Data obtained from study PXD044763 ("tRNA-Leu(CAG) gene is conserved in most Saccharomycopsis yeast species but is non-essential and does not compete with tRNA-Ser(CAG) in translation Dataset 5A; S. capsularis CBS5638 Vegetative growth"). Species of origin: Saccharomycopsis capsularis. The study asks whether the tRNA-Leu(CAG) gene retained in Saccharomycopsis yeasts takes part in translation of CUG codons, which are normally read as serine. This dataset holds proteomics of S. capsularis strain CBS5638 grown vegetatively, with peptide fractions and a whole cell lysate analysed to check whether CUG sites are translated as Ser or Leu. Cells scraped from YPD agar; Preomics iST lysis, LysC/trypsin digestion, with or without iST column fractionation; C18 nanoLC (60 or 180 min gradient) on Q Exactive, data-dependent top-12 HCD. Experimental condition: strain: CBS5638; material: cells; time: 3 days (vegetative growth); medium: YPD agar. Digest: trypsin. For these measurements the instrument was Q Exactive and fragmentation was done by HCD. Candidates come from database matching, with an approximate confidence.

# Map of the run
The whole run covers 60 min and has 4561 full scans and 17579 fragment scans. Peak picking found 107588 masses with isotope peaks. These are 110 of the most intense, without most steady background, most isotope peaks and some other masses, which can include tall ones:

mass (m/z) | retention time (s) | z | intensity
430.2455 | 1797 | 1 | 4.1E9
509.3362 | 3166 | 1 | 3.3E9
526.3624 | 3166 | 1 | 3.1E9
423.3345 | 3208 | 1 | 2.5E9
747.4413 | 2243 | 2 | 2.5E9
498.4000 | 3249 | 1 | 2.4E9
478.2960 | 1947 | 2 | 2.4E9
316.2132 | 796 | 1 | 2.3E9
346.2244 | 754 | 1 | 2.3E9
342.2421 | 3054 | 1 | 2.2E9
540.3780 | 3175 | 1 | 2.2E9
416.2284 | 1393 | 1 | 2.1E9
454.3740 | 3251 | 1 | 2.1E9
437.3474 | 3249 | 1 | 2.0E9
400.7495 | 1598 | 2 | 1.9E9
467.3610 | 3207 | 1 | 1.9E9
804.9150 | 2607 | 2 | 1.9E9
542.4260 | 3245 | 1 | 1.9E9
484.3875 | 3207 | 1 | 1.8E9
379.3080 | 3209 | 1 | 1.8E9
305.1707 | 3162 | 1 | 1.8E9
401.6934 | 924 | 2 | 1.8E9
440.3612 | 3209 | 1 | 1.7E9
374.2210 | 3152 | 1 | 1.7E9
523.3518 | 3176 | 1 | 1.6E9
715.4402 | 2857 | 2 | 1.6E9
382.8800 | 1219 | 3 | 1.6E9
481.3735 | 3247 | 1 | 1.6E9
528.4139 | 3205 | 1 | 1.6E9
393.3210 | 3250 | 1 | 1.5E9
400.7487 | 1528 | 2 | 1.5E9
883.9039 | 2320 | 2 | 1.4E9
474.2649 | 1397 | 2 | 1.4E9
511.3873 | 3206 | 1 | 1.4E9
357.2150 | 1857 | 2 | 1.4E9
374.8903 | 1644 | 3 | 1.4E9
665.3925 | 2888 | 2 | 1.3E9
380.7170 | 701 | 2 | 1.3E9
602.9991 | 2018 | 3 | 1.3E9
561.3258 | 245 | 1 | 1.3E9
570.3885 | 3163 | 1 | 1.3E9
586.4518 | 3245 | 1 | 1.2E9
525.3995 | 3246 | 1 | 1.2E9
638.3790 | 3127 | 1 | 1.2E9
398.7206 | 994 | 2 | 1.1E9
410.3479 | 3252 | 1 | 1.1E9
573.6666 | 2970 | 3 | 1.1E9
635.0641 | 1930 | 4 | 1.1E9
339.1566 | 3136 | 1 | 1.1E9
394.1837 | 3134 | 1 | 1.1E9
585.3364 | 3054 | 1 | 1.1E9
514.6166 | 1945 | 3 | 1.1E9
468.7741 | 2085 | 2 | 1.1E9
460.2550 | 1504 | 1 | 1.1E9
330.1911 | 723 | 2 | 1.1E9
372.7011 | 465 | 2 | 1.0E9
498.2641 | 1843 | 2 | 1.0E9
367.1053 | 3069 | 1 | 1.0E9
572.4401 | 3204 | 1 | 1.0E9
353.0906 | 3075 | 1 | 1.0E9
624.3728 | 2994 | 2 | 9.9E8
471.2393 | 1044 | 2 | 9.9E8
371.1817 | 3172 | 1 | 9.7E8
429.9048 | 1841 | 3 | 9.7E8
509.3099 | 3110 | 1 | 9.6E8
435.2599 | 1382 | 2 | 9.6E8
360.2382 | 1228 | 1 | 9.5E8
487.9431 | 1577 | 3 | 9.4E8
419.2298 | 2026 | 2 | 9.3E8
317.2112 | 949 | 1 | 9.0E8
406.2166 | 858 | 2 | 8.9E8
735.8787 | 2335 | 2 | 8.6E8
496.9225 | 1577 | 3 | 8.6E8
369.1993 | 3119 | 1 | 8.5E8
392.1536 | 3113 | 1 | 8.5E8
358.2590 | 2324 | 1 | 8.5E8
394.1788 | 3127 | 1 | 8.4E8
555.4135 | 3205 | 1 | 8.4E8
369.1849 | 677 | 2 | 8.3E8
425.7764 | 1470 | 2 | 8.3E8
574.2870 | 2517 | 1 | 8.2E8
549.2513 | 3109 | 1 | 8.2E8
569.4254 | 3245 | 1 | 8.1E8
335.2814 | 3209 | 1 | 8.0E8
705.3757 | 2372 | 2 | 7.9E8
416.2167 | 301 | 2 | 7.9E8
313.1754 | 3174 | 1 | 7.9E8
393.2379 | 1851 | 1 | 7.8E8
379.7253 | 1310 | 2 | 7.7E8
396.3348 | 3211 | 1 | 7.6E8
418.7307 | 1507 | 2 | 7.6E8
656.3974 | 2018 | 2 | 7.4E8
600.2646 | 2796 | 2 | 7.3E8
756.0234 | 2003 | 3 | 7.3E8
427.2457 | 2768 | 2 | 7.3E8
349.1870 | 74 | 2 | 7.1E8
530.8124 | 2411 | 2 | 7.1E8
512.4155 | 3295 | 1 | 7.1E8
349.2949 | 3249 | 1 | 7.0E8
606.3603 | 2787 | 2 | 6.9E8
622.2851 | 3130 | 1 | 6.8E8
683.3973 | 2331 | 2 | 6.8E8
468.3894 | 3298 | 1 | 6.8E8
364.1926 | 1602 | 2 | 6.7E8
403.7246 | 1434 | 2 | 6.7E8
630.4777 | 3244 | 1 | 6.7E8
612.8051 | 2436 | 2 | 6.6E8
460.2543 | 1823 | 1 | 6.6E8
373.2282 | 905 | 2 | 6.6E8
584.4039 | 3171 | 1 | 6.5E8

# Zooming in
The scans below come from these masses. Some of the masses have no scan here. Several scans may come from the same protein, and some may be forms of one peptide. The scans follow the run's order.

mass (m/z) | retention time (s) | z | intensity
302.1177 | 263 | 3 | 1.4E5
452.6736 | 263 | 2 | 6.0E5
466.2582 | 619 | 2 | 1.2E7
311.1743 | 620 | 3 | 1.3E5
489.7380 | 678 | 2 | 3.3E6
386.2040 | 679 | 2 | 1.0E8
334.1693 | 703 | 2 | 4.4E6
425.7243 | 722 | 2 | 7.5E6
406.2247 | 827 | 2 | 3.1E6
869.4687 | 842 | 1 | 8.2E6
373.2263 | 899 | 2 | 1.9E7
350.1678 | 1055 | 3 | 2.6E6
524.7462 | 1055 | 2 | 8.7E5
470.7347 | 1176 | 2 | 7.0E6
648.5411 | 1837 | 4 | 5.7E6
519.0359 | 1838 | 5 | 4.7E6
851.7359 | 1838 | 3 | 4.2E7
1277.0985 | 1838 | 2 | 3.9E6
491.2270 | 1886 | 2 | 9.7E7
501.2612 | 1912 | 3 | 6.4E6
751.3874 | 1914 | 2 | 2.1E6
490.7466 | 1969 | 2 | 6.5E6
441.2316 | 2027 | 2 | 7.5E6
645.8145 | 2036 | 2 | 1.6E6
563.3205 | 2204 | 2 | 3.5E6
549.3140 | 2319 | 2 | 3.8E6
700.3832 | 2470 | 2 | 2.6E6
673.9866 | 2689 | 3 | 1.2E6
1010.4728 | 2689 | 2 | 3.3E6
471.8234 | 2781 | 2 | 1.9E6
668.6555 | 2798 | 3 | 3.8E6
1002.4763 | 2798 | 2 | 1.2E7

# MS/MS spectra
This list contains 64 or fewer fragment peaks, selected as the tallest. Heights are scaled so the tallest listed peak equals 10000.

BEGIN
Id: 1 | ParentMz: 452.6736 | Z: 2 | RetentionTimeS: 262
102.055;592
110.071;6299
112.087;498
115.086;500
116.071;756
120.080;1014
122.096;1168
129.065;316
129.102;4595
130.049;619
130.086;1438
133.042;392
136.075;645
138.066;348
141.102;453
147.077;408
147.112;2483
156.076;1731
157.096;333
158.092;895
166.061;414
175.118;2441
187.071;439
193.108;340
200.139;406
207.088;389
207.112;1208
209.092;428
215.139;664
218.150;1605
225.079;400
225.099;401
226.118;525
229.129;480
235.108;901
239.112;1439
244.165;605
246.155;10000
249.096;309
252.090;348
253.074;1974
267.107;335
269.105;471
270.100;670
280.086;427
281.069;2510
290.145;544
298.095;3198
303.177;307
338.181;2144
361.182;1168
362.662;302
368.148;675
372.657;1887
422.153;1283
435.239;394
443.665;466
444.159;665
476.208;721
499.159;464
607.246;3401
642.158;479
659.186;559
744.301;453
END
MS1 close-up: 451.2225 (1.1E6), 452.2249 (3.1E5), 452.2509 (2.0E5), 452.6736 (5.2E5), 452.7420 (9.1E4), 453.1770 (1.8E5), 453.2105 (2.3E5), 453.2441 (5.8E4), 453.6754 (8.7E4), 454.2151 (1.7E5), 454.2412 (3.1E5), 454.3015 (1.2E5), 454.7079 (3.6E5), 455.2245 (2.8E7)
Identified fragments: y2 = 246.16 | imm. H = 110.07 | y5 = 607.25 | b2 = 298.10 | y1 = 175.12 | y6(2+) = 372.66 | y3 = 361.18 | y1-NH3 = 158.09 | y4 = 476.21 | a2 = 270.10 | parent-NH3(2+) = 444.16 | b5 = 659.19 | imm. R-NH3 = 112.09 | y2-NH3 = 229.13 | internal HM = 269.11 | parent-H2O(2+) = 443.67 | internal HMDD = 499.16 | y6 = 744.30 | internal DA = 187.07 | b2-H2O = 280.09 | a1 = 133.04
First choice: C(+57.02)HMDDAR [0.99]
Source protein: homocitrate synthase (DASC09_000470, A0AAV5QDG0, Saccharomycopsis crataegensis)

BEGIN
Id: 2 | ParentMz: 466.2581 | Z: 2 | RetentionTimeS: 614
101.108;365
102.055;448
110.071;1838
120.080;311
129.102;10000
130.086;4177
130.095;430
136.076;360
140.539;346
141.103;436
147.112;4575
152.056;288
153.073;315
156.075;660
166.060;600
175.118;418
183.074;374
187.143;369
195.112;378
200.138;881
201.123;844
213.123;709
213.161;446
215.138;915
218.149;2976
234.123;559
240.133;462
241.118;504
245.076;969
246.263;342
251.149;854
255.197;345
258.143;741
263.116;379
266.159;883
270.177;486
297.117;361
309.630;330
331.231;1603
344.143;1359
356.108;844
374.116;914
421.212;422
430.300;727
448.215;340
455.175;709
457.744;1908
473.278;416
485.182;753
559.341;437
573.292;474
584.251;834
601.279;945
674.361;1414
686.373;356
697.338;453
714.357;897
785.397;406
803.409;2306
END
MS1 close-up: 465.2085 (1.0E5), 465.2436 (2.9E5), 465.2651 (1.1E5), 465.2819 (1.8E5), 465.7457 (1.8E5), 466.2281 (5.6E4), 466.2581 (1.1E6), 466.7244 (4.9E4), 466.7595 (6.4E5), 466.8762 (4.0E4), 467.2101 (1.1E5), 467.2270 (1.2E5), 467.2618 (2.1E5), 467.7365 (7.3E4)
Identified fragments: y1-H2O = 129.10 | y1 = 147.11 | y1-NH3 = 130.09 | y2 = 218.15 | y7 = 803.41 | parent-NH3(2+) = 457.74 | y3 = 331.23 | y6 = 674.36 | internal LDD = 344.14 | b5 = 601.28 | b6 = 714.36 | y2-H2O = 200.14 | y2-NH3 = 201.12 | b5-NH3 = 584.25 | b2 = 258.14 | b2-NH3 = 241.12 | b2-H2O = 240.13 | b6-NH3 = 697.34 | imm. E = 102.06 | b7 = 785.40 | a1 = 101.11
First choice: KELDDLAK [0.99]
Source protein: asparagine--tRNA ligase (DASC09_036600, A0AAV5QPV8, Saccharomycopsis crataegensis)

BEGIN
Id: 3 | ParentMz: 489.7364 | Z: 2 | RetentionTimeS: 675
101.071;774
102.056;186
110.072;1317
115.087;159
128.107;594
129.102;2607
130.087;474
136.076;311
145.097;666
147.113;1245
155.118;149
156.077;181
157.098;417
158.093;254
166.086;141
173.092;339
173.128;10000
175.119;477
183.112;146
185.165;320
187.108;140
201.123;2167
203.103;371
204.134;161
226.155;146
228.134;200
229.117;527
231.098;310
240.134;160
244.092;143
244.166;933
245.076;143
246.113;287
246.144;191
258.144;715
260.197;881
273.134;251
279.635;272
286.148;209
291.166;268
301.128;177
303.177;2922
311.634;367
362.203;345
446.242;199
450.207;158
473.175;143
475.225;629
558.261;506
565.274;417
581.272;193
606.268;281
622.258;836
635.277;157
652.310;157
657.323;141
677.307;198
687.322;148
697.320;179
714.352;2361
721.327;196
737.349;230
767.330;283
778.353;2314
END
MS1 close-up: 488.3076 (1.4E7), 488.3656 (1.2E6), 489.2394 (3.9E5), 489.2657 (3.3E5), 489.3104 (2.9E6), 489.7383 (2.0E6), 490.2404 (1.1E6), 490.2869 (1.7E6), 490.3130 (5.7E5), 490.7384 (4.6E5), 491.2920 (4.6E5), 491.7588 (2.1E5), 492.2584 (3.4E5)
Identified fragments: a2 = 173.13 | y2 = 303.18 | internal VG-CO = 129.10 | y7-CH4SO = 714.35 | y7 = 778.35 | b2 = 201.12 | y5 = 622.26 | imm. Q = 101.07 | b3 = 258.14 | y4 = 475.23 | y5-CH4SO = 558.26 | y1 = 175.12 | internal VG = 157.10 | y5(2+) = 311.63 | y5-CH4SO(2+) = 279.64 | y1-NH3 = 158.09 | y2-NH3 = 286.15 | y6 = 721.33 | b3-H2O = 240.13 | b2-H2O = 183.11 | internal DQ = 244.09
First choice: TVGVM(+15.99)GDQR [0.99]
Source protein: GMP synthase [glutamine-hydrolyzing] (DASC09_029500, A0AAV5QM50, Saccharomycopsis crataegensis)

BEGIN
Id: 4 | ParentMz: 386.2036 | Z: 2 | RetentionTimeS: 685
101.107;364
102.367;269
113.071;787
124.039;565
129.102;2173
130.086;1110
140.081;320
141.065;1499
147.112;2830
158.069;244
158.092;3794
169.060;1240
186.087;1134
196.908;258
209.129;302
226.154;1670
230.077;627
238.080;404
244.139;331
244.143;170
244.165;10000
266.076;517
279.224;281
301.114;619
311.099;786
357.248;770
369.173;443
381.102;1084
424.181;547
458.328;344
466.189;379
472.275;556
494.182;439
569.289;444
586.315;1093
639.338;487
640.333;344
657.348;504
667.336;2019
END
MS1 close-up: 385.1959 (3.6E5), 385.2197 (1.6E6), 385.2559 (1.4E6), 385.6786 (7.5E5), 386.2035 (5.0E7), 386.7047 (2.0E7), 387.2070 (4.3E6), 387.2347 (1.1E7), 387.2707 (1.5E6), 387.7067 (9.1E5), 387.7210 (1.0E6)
Identified fragments: y2 = 244.17 | a2 = 158.09 | y1 = 147.11 | y1-H2O = 129.10 | y2-H2O = 226.15 | b2-NH3 = 169.06 | b2 = 186.09 | y1-NH3 = 130.09 | y5 = 586.32 | y3 = 357.25 | internal ND = 230.08 | internal AND = 301.11 | y4 = 472.28 | y6 = 657.35 | y6-H2O = 639.34 | y5-NH3 = 569.29 | imm. K = 101.11 | y6-NH3 = 640.33
First choice: NANDLPK [0.99]
Source protein: Elongation factor 2 (DASC09_040460, A0AAV5QQ82, Saccharomycopsis crataegensis)

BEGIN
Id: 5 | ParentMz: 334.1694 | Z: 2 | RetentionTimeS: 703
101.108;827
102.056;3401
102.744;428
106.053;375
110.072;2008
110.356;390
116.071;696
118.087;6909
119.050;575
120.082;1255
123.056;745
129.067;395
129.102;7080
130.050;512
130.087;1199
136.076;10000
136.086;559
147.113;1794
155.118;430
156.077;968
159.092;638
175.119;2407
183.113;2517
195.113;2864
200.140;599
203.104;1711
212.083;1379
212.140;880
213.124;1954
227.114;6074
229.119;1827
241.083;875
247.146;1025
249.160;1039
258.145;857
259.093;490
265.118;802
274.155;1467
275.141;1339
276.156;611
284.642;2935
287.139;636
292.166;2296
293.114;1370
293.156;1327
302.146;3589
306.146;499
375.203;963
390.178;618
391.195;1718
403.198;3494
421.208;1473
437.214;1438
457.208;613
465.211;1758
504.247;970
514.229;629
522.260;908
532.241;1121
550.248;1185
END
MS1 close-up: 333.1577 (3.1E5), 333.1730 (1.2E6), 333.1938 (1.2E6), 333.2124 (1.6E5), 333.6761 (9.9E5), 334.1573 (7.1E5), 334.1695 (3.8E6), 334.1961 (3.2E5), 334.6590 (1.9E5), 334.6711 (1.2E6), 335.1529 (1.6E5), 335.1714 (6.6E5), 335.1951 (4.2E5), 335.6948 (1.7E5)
Identified fragments: no assignments
First choice: unidentified

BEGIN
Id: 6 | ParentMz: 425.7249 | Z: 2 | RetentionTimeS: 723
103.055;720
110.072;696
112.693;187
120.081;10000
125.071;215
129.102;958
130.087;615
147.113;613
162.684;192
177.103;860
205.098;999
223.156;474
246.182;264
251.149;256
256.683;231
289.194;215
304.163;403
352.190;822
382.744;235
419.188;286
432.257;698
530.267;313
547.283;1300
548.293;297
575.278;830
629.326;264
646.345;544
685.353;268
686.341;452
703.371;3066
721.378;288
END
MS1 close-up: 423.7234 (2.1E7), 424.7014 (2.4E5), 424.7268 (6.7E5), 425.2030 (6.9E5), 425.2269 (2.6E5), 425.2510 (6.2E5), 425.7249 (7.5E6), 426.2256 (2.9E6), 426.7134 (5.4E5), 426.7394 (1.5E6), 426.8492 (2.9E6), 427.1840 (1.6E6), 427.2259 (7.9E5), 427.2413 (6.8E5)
Identified fragments: imm. F = 120.08 | y6 = 703.37 | y4 = 547.28 | b2 = 205.10 | y1-H2O = 129.10 | a2 = 177.10 | y6(2+) = 352.19 | y3 = 432.26 | y1-NH3 = 130.09 | y1 = 147.11 | y5 = 646.35 | y6-NH3 = 686.34 | b3 = 304.16 | y4-NH3 = 530.27 | b4 = 419.19 | y6-H2O = 685.35 | y5-NH3 = 629.33
First choice: FGVDREK [0.98]
Source protein: Elongation factor 2 (DASC09_040460, A0AAV5QQ82, Saccharomycopsis crataegensis)

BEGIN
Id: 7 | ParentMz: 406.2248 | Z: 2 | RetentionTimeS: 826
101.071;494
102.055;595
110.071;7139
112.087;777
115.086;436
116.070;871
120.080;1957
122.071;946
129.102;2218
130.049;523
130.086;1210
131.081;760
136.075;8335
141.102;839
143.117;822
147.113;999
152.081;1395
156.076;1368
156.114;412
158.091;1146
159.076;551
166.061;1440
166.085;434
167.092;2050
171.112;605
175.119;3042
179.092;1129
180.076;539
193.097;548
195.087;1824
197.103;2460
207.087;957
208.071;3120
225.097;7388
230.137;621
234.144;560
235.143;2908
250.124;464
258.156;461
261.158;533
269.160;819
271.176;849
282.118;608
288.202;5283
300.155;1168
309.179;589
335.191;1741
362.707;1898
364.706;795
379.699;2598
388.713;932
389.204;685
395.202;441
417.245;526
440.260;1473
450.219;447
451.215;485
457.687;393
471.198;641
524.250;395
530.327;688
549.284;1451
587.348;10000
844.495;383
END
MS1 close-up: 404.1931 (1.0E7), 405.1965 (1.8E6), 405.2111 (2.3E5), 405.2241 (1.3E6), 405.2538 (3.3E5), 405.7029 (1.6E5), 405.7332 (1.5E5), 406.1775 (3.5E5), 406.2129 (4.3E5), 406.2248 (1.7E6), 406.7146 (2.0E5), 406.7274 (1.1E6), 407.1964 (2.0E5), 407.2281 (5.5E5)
Identified fragments: y5 = 587.35 | b2 = 225.10 | imm. H = 110.07 | y2 = 288.20 | y1 = 175.12 | a2 = 197.10 | internal HG-CO = 167.09 | y6(2+) = 362.71 | internal HG = 195.09 | internal GIE = 300.16 | y1-NH3 = 158.09 | b2-H2O = 207.09 | y2-NH3 = 271.18 | internal GI-CO = 143.12 | imm. R-NH3 = 112.09 | y4 = 530.33 | b3 = 282.12 | internal GI = 171.11 | imm. E = 102.06 | y3 = 417.25 | b4 = 395.20 | b5 = 524.25
First choice: SHGIEIR [0.99]
Source protein: homocitrate synthase (DASC09_000470, A0AAV5QDG0, Saccharomycopsis crataegensis)

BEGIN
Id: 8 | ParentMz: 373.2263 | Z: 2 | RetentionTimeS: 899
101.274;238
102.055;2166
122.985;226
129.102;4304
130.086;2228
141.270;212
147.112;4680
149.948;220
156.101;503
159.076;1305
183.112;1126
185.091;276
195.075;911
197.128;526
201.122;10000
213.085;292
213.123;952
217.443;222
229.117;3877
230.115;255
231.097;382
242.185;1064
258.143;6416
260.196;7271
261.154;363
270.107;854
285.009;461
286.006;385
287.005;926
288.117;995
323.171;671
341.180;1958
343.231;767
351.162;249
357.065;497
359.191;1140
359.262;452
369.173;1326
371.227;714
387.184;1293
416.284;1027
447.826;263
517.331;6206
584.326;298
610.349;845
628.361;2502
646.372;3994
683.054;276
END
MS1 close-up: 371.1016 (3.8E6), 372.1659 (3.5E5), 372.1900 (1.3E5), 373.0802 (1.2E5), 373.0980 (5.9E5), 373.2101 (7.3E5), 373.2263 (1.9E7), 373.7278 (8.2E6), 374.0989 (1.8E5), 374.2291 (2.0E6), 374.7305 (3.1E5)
Identified fragments: a2 = 201.12 | y2 = 260.20 | internal TGV = 258.14 | y5 = 517.33 | y1 = 147.11 | y1-H2O = 129.10 | y6 = 646.37 | b2 = 229.12 | y6-H2O = 628.36 | y1-NH3 = 130.09 | imm. E = 102.06 | b4-H2O = 369.17 | internal TG = 159.08 | b4 = 387.18 | a4 = 359.19 | y2-H2O = 242.19 | y4 = 416.28 | internal ETG = 288.12 | internal ETG-H2O = 270.11 | internal TGVI = 371.23 | y3 = 359.26 | internal ET = 231.10 | internal ET-H2O = 213.09
First choice: VETGVIK [0.99]
Source protein: Translation elongation factor 1-alpha (A9QGY8, Saccharomycopsis capsularis)

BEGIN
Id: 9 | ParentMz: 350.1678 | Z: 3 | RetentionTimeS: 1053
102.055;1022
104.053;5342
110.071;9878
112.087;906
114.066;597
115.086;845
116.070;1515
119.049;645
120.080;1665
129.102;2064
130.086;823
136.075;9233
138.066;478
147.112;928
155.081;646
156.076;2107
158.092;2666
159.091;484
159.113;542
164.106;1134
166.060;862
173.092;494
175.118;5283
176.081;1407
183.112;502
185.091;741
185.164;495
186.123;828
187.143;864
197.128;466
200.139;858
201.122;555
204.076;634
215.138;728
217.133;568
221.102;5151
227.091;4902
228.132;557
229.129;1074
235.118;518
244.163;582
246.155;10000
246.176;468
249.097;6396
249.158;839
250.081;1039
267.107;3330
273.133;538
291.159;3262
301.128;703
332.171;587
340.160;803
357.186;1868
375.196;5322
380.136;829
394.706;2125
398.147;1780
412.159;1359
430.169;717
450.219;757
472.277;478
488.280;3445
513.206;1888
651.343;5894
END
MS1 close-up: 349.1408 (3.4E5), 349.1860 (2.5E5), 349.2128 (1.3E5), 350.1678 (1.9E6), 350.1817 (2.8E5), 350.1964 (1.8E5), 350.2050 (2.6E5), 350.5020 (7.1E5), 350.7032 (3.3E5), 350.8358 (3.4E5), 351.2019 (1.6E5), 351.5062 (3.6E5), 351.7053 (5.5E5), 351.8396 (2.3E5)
Identified fragments: y2 = 246.16 | imm. H = 110.07 | imm. Y = 136.08 | internal EH-H2O = 249.10 | y5 = 651.34 | imm. M = 104.05 | y3 = 375.20 | y1 = 175.12 | y4 = 488.28 | internal EH = 267.11 | y1-NH3 = 158.09 | y6(2+) = 394.71 | y3-H2O = 357.19 | b3 = 398.15 | internal EHY-H2O = 412.16 | y2-NH3 = 229.13 | imm. E = 102.06 | imm. R-NH3 = 112.09 | b3-H2O = 380.14 | y7-H2O(2+) = 450.22 | internal EHY = 430.17 | internal HY = 301.13 | internal HY-CO = 273.13
First choice: MEHYLEAR [0.99]
Source protein: malate synthase (DASC09_059670, A0AAV5QUM3, Saccharomycopsis crataegensis)

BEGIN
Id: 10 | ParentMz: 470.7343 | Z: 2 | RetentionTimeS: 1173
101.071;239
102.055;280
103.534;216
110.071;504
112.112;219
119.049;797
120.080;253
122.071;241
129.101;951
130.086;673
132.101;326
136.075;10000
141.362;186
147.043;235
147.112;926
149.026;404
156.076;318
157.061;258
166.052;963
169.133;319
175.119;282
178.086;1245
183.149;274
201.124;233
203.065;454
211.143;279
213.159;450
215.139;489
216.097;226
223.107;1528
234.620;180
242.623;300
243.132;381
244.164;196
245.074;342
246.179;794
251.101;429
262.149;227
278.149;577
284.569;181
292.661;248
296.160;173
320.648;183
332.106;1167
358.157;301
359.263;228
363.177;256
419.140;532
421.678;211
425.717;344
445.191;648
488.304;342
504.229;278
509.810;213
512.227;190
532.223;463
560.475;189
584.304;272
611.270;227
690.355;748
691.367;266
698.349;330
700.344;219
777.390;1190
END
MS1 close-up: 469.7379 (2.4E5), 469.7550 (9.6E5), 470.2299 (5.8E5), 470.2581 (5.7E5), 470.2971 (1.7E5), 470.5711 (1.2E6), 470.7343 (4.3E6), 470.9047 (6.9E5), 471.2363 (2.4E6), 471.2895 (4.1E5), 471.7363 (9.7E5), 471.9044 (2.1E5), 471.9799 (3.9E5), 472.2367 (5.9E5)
Identified fragments: imm. Y = 136.08 | a2 = 223.11 | y7 = 777.39 | internal SDE = 332.11 | y1-H2O = 129.10 | y1 = 147.11 | y2 = 246.18 | y6 = 690.36 | y1-NH3 = 130.09 | internal SDEL = 445.19 | internal SSDE = 419.14 | internal EL-CO = 215.14 | internal SD = 203.07 | internal LV = 213.16 | b2 = 251.10 | internal EL = 243.13 | internal DE = 245.07 | y4 = 488.30 | internal DEL = 358.16 | imm. E = 102.06 | y3 = 359.26
First choice: YSSDELVK [0.98]
Source protein: S-adenosylmethionine synthase (DASC09_001900, A0AAV5QEI2, Saccharomycopsis crataegensis)

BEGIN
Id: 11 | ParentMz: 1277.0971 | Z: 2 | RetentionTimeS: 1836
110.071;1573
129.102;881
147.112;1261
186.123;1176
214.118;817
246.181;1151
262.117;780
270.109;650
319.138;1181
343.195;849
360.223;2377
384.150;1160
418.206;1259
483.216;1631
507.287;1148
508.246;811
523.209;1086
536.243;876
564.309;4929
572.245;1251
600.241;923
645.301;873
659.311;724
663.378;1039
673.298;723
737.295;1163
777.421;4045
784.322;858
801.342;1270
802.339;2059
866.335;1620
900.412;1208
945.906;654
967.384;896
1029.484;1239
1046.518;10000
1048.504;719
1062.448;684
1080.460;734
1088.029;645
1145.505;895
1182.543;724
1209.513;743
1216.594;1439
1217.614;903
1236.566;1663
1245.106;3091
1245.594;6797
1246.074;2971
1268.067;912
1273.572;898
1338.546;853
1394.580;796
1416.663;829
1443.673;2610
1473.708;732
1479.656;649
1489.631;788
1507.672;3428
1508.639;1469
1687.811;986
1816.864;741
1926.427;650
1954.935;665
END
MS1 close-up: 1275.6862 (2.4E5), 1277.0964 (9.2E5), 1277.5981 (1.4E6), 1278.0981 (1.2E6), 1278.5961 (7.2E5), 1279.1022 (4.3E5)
Identified fragments: y10 = 1046.52 | y5 = 564.31 | y7 = 777.42 | b13 = 1507.67 | b13-CH4SO = 1443.67 | y3 = 360.22 | b7-CH4SO = 802.34 | internal PGDNV = 483.22 | b7 = 866.34 | imm. H = 110.07 | y1 = 147.11 | internal NVGF = 418.21 | a5 = 572.25 | y10-NH3 = 1029.48 | internal GFN = 319.14 | internal NV-CO = 186.12 | b6 = 737.30 | internal PGDN = 384.15 | y2 = 246.18 | y4 = 507.29 | y6 = 663.38 | b5 = 600.24 | parent-H2O(2+) = 1268.07 | b11-CH4SO = 1273.57 | b8 = 967.38 | b21-H2O(2+) = 1145.51 | y1-H2O = 129.10 | b5-CH4SO = 536.24 | y3-NH3 = 343.20 | internal NV = 214.12 | b12 = 1394.58 | internal FN = 262.12 | b10 = 1209.51 | y17 = 1816.86 | b9 = 1080.46 | y14 = 1473.71 | b6-CH4SO = 673.30 | b9-H2O = 1062.45 | b17(2+) = 945.91 | internal PGD = 270.11
First choice: SVEM(+15.99)HHETLEQGLPGDNVGFNVK [0.99]
Source protein: Translation elongation factor 1-alpha (A9QGY8, Saccharomycopsis capsularis)

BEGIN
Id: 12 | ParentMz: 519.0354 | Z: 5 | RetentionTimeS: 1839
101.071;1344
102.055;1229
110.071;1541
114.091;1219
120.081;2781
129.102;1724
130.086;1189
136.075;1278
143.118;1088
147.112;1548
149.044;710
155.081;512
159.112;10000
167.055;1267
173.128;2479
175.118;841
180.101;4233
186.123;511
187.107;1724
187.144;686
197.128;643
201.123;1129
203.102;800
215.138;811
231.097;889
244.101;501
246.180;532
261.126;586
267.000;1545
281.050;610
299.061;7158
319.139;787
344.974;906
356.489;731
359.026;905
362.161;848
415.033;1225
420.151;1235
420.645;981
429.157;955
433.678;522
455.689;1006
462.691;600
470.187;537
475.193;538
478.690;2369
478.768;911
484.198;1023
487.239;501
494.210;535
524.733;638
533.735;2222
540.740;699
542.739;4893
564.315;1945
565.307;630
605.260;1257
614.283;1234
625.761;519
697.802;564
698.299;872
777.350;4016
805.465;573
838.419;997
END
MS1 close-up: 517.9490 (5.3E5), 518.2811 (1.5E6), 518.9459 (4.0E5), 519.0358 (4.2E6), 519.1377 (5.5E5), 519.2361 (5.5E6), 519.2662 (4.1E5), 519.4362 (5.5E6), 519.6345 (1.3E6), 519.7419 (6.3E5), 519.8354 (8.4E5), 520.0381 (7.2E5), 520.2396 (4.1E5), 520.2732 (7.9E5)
Compared with scan 11, the neutral mass is about 37.96 Da heavier. Recurring here: that scan's y1, y2 and y5.
Identified fragments: a2 = 159.11 | y10(2+) = 542.74 | imm. F = 120.08 | y10-H2O(2+) = 533.74 | y5 = 564.32 | y1-H2O = 129.10 | b2 = 187.11 | y1 = 147.11 | imm. H = 110.07 | imm. Q = 101.07 | b10(2+) = 605.26 | imm. E = 102.06 | y1-NH3 = 130.09 | b8(2+) = 484.20 | b12(2+)+i = 698.30 | internal GFN = 319.14 | b9(2+) = 540.74 | b12(2+) = 697.80 | b8-H2O(2+) = 475.19 | y9(2+) = 494.21 | y2 = 246.18 | b7(2+) = 433.68
First choice: SVEM(+15.99)HHETLEQGLPGDNVGFNVK with a calcium ion in place of two protons (+37.947 Da); the site is not settled [0.90]
Source protein: Translation elongation factor 1-alpha (A9QGY8, Saccharomycopsis capsularis)

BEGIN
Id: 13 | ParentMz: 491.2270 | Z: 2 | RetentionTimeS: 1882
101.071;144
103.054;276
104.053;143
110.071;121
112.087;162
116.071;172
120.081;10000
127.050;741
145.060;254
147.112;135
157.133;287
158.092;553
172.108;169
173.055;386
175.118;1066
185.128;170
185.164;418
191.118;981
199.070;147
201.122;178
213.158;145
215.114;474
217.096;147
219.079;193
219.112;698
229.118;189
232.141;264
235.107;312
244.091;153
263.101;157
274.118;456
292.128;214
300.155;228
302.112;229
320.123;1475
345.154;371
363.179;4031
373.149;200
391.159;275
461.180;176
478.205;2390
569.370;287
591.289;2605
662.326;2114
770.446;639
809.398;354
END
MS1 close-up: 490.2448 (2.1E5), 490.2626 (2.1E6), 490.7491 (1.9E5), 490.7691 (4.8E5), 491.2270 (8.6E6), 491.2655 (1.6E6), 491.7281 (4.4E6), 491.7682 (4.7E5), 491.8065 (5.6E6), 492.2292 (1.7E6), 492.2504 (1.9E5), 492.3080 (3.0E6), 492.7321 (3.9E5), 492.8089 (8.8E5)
Identified fragments: imm. F = 120.08 | y3 = 363.18 | y5 = 591.29 | y4 = 478.21 | y6 = 662.33 | b3 = 320.12 | y1 = 175.12 | internal FA-CO = 191.12 | internal FA = 219.11 | y1-NH3 = 158.09 | y2-NH3 = 215.11 | b2 = 173.06 | y7 = 809.40 | internal DF-CO = 235.11 | internal AI-CO = 157.13 | b4 = 391.16 | y2 = 232.14 | a2 = 145.06 | b3-H2O = 302.11 | internal AID = 300.16 | a3 = 292.13 | b4-H2O = 373.15 | internal ID = 229.12 | internal ID-CO = 201.12 | y4-NH3 = 461.18 | internal AI = 185.13 | imm. R-NH3 = 112.09 | internal DF = 263.10 | imm. M = 104.05
First choice: GDFAIDMGR [0.99]
Source protein: Nucleoside diphosphate kinase (DASC09_031640, A0AAV5QMH7, Saccharomycopsis crataegensis)

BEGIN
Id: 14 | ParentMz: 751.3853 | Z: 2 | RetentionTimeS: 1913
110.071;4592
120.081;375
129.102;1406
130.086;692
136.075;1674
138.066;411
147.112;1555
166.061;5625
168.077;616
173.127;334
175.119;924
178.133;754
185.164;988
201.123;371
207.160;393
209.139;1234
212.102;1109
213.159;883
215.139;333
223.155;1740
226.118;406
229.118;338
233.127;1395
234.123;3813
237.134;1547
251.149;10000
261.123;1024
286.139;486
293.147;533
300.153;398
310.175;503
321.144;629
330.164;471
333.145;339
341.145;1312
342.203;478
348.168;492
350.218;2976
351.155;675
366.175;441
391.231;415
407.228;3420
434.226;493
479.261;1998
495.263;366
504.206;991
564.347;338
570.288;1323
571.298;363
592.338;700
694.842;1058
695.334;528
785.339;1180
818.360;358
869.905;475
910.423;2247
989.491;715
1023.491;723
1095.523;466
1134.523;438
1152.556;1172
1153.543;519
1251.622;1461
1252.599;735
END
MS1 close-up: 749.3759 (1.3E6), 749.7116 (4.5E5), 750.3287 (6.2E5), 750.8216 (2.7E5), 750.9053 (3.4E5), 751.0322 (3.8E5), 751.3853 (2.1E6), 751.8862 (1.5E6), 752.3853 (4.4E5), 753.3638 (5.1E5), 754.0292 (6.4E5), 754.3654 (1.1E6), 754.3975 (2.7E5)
Identified fragments: b2 = 251.15 | imm. H = 110.07 | y3 = 407.23 | b3 = 350.22 | y7 = 910.42 | b4 = 479.26 | a2 = 223.16 | imm. Y = 136.08 | y1 = 147.11 | internal HV = 237.13 | y10 = 1251.62 | y1-H2O = 129.10 | internal YP-CO = 233.13 | y4 = 570.29 | internal PNE = 341.15 | internal HV-CO = 209.14 | y9 = 1152.56 | internal PN = 212.10 | y11(2+) = 694.84 | internal YP = 261.12 | internal PNEY = 504.21 | b5 = 592.34 | y1-NH3 = 130.09 | y2-NH3 = 293.15 | y2 = 310.18 | internal HVE-H2O = 348.17 | internal VEL = 342.20 | internal HVE = 366.18 | internal VE-CO = 201.12 | a5 = 564.35 | internal VE = 229.12
First choice: IHVELPNEYPYK [0.99]
Source protein: E2 ubiquitin-conjugating protein (DASC09_005010, A0AAV5QEU2, Saccharomycopsis crataegensis)

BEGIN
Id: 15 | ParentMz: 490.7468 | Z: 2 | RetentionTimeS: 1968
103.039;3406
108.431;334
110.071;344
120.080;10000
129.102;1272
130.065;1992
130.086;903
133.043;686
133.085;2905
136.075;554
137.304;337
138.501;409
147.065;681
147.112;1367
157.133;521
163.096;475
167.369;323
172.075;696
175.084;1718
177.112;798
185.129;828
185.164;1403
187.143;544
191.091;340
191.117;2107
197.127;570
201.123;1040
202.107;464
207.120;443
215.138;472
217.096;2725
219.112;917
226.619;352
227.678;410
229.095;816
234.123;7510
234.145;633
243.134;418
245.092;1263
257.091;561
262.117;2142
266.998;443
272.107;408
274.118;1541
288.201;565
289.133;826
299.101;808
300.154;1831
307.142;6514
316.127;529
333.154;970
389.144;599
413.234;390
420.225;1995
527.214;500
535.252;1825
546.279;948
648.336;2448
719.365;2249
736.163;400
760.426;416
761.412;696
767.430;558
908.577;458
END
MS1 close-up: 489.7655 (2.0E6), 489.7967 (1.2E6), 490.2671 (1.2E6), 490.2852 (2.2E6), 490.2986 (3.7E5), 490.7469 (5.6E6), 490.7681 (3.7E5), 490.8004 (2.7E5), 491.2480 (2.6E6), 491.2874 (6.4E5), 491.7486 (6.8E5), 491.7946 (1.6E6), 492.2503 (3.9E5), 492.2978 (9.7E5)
Identified fragments: imm. F = 120.08 | a2 = 234.12 | y2 = 307.14 | y5 = 648.34 | y6 = 719.37 | b2 = 262.12 | internal FA-CO = 191.12 | y3 = 420.23 | internal AID = 300.15 | y4 = 535.25 | internal IC(+57.02) = 274.12 | y1 = 147.11 | y1-H2O = 129.10 | b2-NH3 = 245.09 | b3 = 333.15 | internal FA = 219.11 | y1-NH3 = 130.09 | internal AI = 185.13 | y2-H2O = 289.13 | imm. C(cam) = 133.04 | internal DIC(+57.02) = 389.14 | b3-NH3 = 316.13 | internal AI-CO = 157.13 | internal AIDI = 413.23
First choice: NFAIDIC(+57.02)K [0.99]
Source protein: GMP synthase [glutamine-hydrolyzing] (DASC09_029500, A0AAV5QM50, Saccharomycopsis crataegensis)

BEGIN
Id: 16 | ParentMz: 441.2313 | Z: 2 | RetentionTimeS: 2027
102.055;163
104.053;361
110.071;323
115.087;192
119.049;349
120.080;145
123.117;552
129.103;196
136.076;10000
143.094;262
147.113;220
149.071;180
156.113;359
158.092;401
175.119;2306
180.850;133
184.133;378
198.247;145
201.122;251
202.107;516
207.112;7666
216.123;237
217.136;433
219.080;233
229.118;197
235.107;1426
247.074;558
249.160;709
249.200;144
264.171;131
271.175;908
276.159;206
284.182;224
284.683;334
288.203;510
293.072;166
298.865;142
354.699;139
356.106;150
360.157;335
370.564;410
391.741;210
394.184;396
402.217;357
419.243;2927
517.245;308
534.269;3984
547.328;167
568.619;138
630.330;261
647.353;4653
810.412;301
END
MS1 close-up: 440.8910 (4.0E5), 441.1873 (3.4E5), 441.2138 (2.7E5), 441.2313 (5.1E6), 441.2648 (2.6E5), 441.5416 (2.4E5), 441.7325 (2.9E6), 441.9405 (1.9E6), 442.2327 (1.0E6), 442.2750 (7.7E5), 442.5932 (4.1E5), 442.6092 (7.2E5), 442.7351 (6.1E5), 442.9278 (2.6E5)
Identified fragments: imm. Y = 136.08 | a2 = 207.11 | y5 = 647.35 | y4 = 534.27 | y3 = 419.24 | y1 = 175.12 | b2 = 235.11 | y2-NH3 = 271.18 | internal DM = 247.07 | y2 = 288.20 | y1-NH3 = 158.09 | imm. M = 104.05 | y3-NH3 = 402.22 | internal IDM = 360.16 | y4-NH3 = 517.25 | y6 = 810.41 | y5-NH3 = 630.33 | internal ID-CO = 201.12 | internal DM-CO = 219.08 | internal ID = 229.12
First choice: AYIDMLR [0.99]
Source protein: tRNA methylation protein (DASC09_051410, A0AAV5QTC7, Saccharomycopsis crataegensis)

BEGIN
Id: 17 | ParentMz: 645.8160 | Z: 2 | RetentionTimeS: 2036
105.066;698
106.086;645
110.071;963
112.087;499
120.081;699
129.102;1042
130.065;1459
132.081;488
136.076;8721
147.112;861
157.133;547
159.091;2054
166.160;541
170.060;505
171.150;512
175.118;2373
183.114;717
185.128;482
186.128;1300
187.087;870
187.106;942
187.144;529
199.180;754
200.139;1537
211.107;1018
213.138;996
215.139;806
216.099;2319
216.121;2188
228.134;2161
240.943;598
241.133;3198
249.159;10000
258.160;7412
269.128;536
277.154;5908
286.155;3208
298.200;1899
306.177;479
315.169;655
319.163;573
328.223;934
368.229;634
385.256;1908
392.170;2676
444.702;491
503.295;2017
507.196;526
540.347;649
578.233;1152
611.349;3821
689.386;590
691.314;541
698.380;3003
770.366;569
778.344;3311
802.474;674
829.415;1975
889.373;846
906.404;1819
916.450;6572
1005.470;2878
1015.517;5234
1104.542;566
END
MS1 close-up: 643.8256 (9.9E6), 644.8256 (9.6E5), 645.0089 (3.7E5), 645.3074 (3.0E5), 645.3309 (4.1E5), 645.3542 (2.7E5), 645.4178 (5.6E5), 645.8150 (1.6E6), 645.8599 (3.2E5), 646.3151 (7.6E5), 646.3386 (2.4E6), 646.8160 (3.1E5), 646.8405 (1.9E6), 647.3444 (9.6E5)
Identified fragments: a2 = 258.16 | y7 = 778.34 | b2 = 286.16 | y9 = 1005.47 | y3 = 392.17 | y1 = 175.12 | imm. W = 159.09 | y8 = 906.40 | y5 = 578.23 | y8-NH3 = 889.37 | y10 = 1104.54 | y6 = 691.31 | y4 = 507.20 | imm. R-NH3 = 112.09 | y8-H2O(2+) = 444.70
First choice: WVVQSLADC(+57.02)GR [0.99]
Source protein: Spa2 protein (DASC09_014780, A0AAV5QJ32, Saccharomycopsis crataegensis)

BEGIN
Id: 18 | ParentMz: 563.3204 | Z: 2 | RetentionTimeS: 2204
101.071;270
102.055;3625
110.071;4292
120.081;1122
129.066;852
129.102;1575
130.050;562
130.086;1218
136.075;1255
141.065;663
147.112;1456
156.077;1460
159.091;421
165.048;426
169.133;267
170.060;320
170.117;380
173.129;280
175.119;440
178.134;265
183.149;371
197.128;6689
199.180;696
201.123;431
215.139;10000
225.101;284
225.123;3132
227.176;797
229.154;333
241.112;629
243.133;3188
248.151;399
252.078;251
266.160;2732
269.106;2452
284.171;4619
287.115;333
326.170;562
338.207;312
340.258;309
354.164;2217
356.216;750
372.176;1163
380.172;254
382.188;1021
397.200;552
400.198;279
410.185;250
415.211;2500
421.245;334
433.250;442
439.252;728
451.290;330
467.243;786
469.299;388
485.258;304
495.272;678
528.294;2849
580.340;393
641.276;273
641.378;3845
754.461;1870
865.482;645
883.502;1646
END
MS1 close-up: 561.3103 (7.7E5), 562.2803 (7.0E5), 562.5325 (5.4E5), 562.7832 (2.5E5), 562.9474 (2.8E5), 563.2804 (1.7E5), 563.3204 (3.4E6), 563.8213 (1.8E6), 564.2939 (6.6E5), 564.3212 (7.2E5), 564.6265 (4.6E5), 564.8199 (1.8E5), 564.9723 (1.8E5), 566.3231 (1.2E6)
Identified fragments: a2 = 215.14 | y2 = 284.17 | imm. H = 110.07 | y5 = 641.38 | a1 = 102.06 | b2 = 243.13 | b2-H2O = 225.12 | y4 = 528.29 | y2-H2O = 266.16 | y3 = 415.21 | internal MH = 269.11 | b3-H2O = 354.16 | y6 = 754.46 | y7 = 883.50 | y1-H2O = 129.10 | y1 = 147.11 | y1-NH3 = 130.09 | b3 = 372.18 | internal LMH = 382.19 | internal IL = 227.18 | internal LEI = 356.22 | internal IL-CO = 199.18 | internal LLMH = 495.27 | internal MH-CO = 241.11 | y3-H2O = 397.20 | y7-H2O(2+) = 433.25 | internal LEIL = 469.30 | internal LEI-H2O = 338.21 | internal ILL = 340.26 | b4 = 485.26
First choice: ELEILLMHK [0.99]
Source protein: Porphobilinogen deaminase (DASC09_027670, A0AAV5QKY2, Saccharomycopsis crataegensis)

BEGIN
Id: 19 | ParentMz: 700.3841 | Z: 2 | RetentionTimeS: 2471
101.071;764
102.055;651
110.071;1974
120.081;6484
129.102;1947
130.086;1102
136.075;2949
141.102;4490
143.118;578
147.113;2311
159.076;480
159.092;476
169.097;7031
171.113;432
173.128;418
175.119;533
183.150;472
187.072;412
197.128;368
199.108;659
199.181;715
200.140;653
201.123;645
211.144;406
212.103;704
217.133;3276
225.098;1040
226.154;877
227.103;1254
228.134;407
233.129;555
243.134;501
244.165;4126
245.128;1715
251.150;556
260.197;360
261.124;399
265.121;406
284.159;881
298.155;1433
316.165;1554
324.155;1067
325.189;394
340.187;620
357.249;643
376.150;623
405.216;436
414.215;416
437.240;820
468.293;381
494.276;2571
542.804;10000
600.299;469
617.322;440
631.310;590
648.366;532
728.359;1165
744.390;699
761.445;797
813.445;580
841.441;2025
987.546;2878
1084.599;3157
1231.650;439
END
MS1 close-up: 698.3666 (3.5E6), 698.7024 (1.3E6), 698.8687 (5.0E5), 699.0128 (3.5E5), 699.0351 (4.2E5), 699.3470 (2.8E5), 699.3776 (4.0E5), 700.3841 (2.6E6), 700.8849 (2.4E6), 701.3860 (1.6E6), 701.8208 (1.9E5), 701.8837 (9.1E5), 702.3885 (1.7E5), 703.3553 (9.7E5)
Identified fragments: no assignments
First choice: none found

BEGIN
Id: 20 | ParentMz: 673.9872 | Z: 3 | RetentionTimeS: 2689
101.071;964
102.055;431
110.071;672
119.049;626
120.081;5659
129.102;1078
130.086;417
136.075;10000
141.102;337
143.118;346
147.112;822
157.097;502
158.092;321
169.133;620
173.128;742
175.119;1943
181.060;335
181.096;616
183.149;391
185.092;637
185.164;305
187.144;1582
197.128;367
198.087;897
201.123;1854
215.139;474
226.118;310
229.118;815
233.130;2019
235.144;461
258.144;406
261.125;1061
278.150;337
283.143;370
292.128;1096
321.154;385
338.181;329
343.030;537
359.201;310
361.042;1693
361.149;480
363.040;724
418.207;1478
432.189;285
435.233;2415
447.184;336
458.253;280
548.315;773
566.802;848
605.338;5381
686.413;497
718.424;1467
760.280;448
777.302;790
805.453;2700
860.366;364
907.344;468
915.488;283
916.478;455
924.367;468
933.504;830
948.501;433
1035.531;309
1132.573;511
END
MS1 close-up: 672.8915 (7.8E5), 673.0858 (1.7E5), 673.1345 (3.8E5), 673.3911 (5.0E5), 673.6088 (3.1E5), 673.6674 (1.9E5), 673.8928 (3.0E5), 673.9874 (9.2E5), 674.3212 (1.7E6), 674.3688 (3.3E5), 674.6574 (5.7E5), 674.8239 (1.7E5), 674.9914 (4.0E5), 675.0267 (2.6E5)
Identified fragments: imm. Y = 136.08 | imm. F = 120.08 | y5 = 605.34 | y7 = 805.45 | y3 = 435.23 | a2 = 233.13 | y1 = 175.12 | internal SL = 201.12 | y3-NH3 = 418.21 | y6 = 718.42 | internal YQ = 292.13 | b2 = 261.13 | imm. Q = 101.07 | y8 = 933.50 | b7 = 777.30 | y4 = 548.32 | internal SL-CO = 173.13 | b8-NH3 = 907.34 | b8 = 924.37 | y8-NH3 = 916.48 | b7-NH3 = 760.28 | imm. E = 102.06 | internal SLG = 258.14 | y2-NH3 = 321.15 | b2-CH4SO = 197.13 | y2 = 338.18 | y1-NH3 = 158.09 | b4 = 432.19 | y8-H2O = 915.49 | y8-H2O(2+) = 458.25
First choice: M(+15.99)IGNSEEFYQSLGLPYR [0.99]
Source protein: serine--tRNA ligase (DASC09_045240, A0AAV5QRX1, Saccharomycopsis crataegensis)

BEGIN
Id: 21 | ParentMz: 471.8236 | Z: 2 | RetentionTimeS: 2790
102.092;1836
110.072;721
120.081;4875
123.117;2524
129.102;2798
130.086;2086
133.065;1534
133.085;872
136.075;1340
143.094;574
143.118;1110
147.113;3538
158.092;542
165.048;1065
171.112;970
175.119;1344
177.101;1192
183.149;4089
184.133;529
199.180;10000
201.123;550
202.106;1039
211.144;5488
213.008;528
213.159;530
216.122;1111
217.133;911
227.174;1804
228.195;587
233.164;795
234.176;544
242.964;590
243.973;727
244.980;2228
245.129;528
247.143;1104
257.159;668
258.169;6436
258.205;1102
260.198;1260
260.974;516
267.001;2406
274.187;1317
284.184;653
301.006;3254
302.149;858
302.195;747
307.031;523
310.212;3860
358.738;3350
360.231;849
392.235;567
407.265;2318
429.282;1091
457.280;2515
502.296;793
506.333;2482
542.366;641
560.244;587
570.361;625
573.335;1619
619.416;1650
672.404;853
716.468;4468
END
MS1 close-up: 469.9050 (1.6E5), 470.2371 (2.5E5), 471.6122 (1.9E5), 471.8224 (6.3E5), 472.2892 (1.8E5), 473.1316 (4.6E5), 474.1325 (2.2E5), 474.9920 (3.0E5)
Identified fragments: no assignments
First choice: no confident match

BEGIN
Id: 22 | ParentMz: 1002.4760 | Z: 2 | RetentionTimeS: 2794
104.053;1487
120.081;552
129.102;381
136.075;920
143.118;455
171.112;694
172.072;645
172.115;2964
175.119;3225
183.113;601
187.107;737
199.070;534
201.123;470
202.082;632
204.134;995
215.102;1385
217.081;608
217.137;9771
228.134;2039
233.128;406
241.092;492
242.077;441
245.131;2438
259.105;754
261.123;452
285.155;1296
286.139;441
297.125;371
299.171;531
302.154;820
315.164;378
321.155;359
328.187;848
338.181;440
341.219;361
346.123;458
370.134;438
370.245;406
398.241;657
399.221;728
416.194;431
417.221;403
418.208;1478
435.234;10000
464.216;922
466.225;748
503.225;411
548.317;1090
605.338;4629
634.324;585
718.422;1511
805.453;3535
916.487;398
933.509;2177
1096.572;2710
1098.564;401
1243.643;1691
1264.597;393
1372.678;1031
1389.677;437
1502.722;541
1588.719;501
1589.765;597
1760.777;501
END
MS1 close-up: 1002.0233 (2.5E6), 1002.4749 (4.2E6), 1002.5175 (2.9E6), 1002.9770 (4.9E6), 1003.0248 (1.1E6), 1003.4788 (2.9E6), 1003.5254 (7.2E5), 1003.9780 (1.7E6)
Compared with scan 20, the neutral mass is about 16.00 Da lighter. Recurring here: scan 20's y1, y2, y3, y4, y5, y6, y7 and y8. Shifted by that mass: scan 20's b4 to 416.19.
Identified fragments: y3 = 435.23 | a2 = 217.14 | y5 = 605.34 | y7 = 805.45 | y1 = 175.12 | y9 = 1096.57 | b2 = 245.13 | y8 = 933.51 | y10 = 1243.64 | y6 = 718.42 | imm. M = 104.05 | y3-NH3 = 418.21 | internal IGN = 285.16 | y4 = 548.32 | y11 = 1372.68 | imm. Y = 136.08 | b3 = 302.15 | internal IG = 171.11 | internal GN = 172.07 | internal NS = 202.08 | internal SE = 217.08 | internal SL-H2O = 183.11 | imm. F = 120.08 | internal SE-H2O = 199.07 | internal SL = 201.12 | internal SEE = 346.12 | internal IG-CO = 143.12 | internal PY = 261.12 | y2 = 338.18 | b4 = 416.19 | b5 = 503.23 | internal PY-CO = 233.13 | y3-H2O = 417.22 | y8-NH3 = 916.49 | y2-NH3 = 321.16
First choice: MIGNSEEFYQSLGLPYR [0.99]
Source protein: serine--tRNA ligase (DASC09_045240, A0AAV5QRX1, Saccharomycopsis crataegensis)

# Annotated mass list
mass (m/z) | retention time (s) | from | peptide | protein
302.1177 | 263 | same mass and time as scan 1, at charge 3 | C(+57.02)HMDDAR | homocitrate synthase (A0AAV5QDG0)
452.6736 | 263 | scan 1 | C(+57.02)HMDDAR | homocitrate synthase (A0AAV5QDG0)
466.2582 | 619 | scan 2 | KELDDLAK | asparagine--tRNA ligase (A0AAV5QPV8)
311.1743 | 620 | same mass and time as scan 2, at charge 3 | KELDDLAK | asparagine--tRNA ligase (A0AAV5QPV8)
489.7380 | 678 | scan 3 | TVGVM(+15.99)GDQR | GMP synthase [glutamine-hydrolyzing] (A0AAV5QM50)
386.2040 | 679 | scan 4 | NANDLPK | Elongation factor 2 (A0AAV5QQ82)
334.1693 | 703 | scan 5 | not assigned | -
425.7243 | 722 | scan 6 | FGVDREK | Elongation factor 2 (A0AAV5QQ82)
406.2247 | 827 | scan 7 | SHGIEIR | homocitrate synthase (A0AAV5QDG0)
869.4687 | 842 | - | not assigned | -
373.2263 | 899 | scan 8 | VETGVIK | Translation elongation factor 1-alpha (A9QGY8)
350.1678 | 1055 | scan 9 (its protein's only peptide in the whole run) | MEHYLEAR | malate synthase (A0AAV5QUM3) (rests on one peptide)
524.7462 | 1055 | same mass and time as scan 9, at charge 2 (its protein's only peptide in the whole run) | MEHYLEAR | malate synthase (A0AAV5QUM3) (rests on one peptide)
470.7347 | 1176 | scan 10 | YSSDELVK | S-adenosylmethionine synthase (A0AAV5QEI2)
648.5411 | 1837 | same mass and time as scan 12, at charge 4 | SVEM(+15.99)HHETLEQGLPGDNVGFNVK + a calcium ion in place of two protons (+37.947 Da) (site open) | Translation elongation factor 1-alpha (A9QGY8)
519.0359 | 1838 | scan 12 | SVEM(+15.99)HHETLEQGLPGDNVGFNVK plus a calcium ion in place of two protons (+37.947 Da), site not determined | Translation elongation factor 1-alpha (A9QGY8)
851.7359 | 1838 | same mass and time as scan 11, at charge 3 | SVEM(+15.99)HHETLEQGLPGDNVGFNVK | Translation elongation factor 1-alpha (A9QGY8)
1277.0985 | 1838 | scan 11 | SVEM(+15.99)HHETLEQGLPGDNVGFNVK | Translation elongation factor 1-alpha (A9QGY8)
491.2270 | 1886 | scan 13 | GDFAIDMGR | Nucleoside diphosphate kinase (A0AAV5QMH7)
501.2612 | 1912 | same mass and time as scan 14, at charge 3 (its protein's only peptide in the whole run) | IHVELPNEYPYK | E2 ubiquitin-conjugating protein (A0AAV5QEU2) (rests on one peptide)
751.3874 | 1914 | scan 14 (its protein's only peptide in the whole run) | IHVELPNEYPYK | E2 ubiquitin-conjugating protein (A0AAV5QEU2) (rests on one peptide)
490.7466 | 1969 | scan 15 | NFAIDIC(+57.02)K | GMP synthase [glutamine-hydrolyzing] (A0AAV5QM50)
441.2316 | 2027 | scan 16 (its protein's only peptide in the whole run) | AYIDMLR | tRNA methylation protein (A0AAV5QTC7) (rests on one peptide)
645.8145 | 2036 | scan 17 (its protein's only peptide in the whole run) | WVVQSLADC(+57.02)GR | Spa2 protein (A0AAV5QJ32) (rests on one peptide)
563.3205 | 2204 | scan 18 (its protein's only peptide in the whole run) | ELEILLMHK | Porphobilinogen deaminase (A0AAV5QKY2) (rests on one peptide)
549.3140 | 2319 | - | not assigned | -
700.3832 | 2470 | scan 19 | not assigned | -
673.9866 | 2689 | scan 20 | M(+15.99)IGNSEEFYQSLGLPYR | serine--tRNA ligase (A0AAV5QRX1)
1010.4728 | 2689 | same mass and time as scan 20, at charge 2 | M(+15.99)IGNSEEFYQSLGLPYR | serine--tRNA ligase (A0AAV5QRX1)
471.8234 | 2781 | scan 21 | not assigned | -
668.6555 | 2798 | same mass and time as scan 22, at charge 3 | MIGNSEEFYQSLGLPYR | serine--tRNA ligase (A0AAV5QRX1)
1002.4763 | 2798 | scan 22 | MIGNSEEFYQSLGLPYR | serine--tRNA ligase (A0AAV5QRX1)

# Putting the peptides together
- Scans 1 and 7: 2 peptides of homocitrate synthase (DASC09_000470, A0AAV5QDG0, Saccharomycopsis crataegensis). These scans cover residues 111-117 and 162-168 of its 441 residues.
- Scans 3 and 15: 2 peptides of GMP synthase [glutamine-hydrolyzing] (DASC09_029500, A0AAV5QM50, Saccharomycopsis crataegensis). These scans cover residues 191-198 and 457-465 of its 526 residues.
- Scans 4 and 6: 2 peptides of Elongation factor 2 (DASC09_040460, A0AAV5QQ82, Saccharomycopsis crataegensis). These scans cover residues 233-239 and 497-503 of its 842 residues.
- Scans 8, 11 and 12: 2 peptides of Translation elongation factor 1-alpha (A9QGY8, Saccharomycopsis capsularis). These scans cover residues 166-172 and 190-212 of its 325 residues.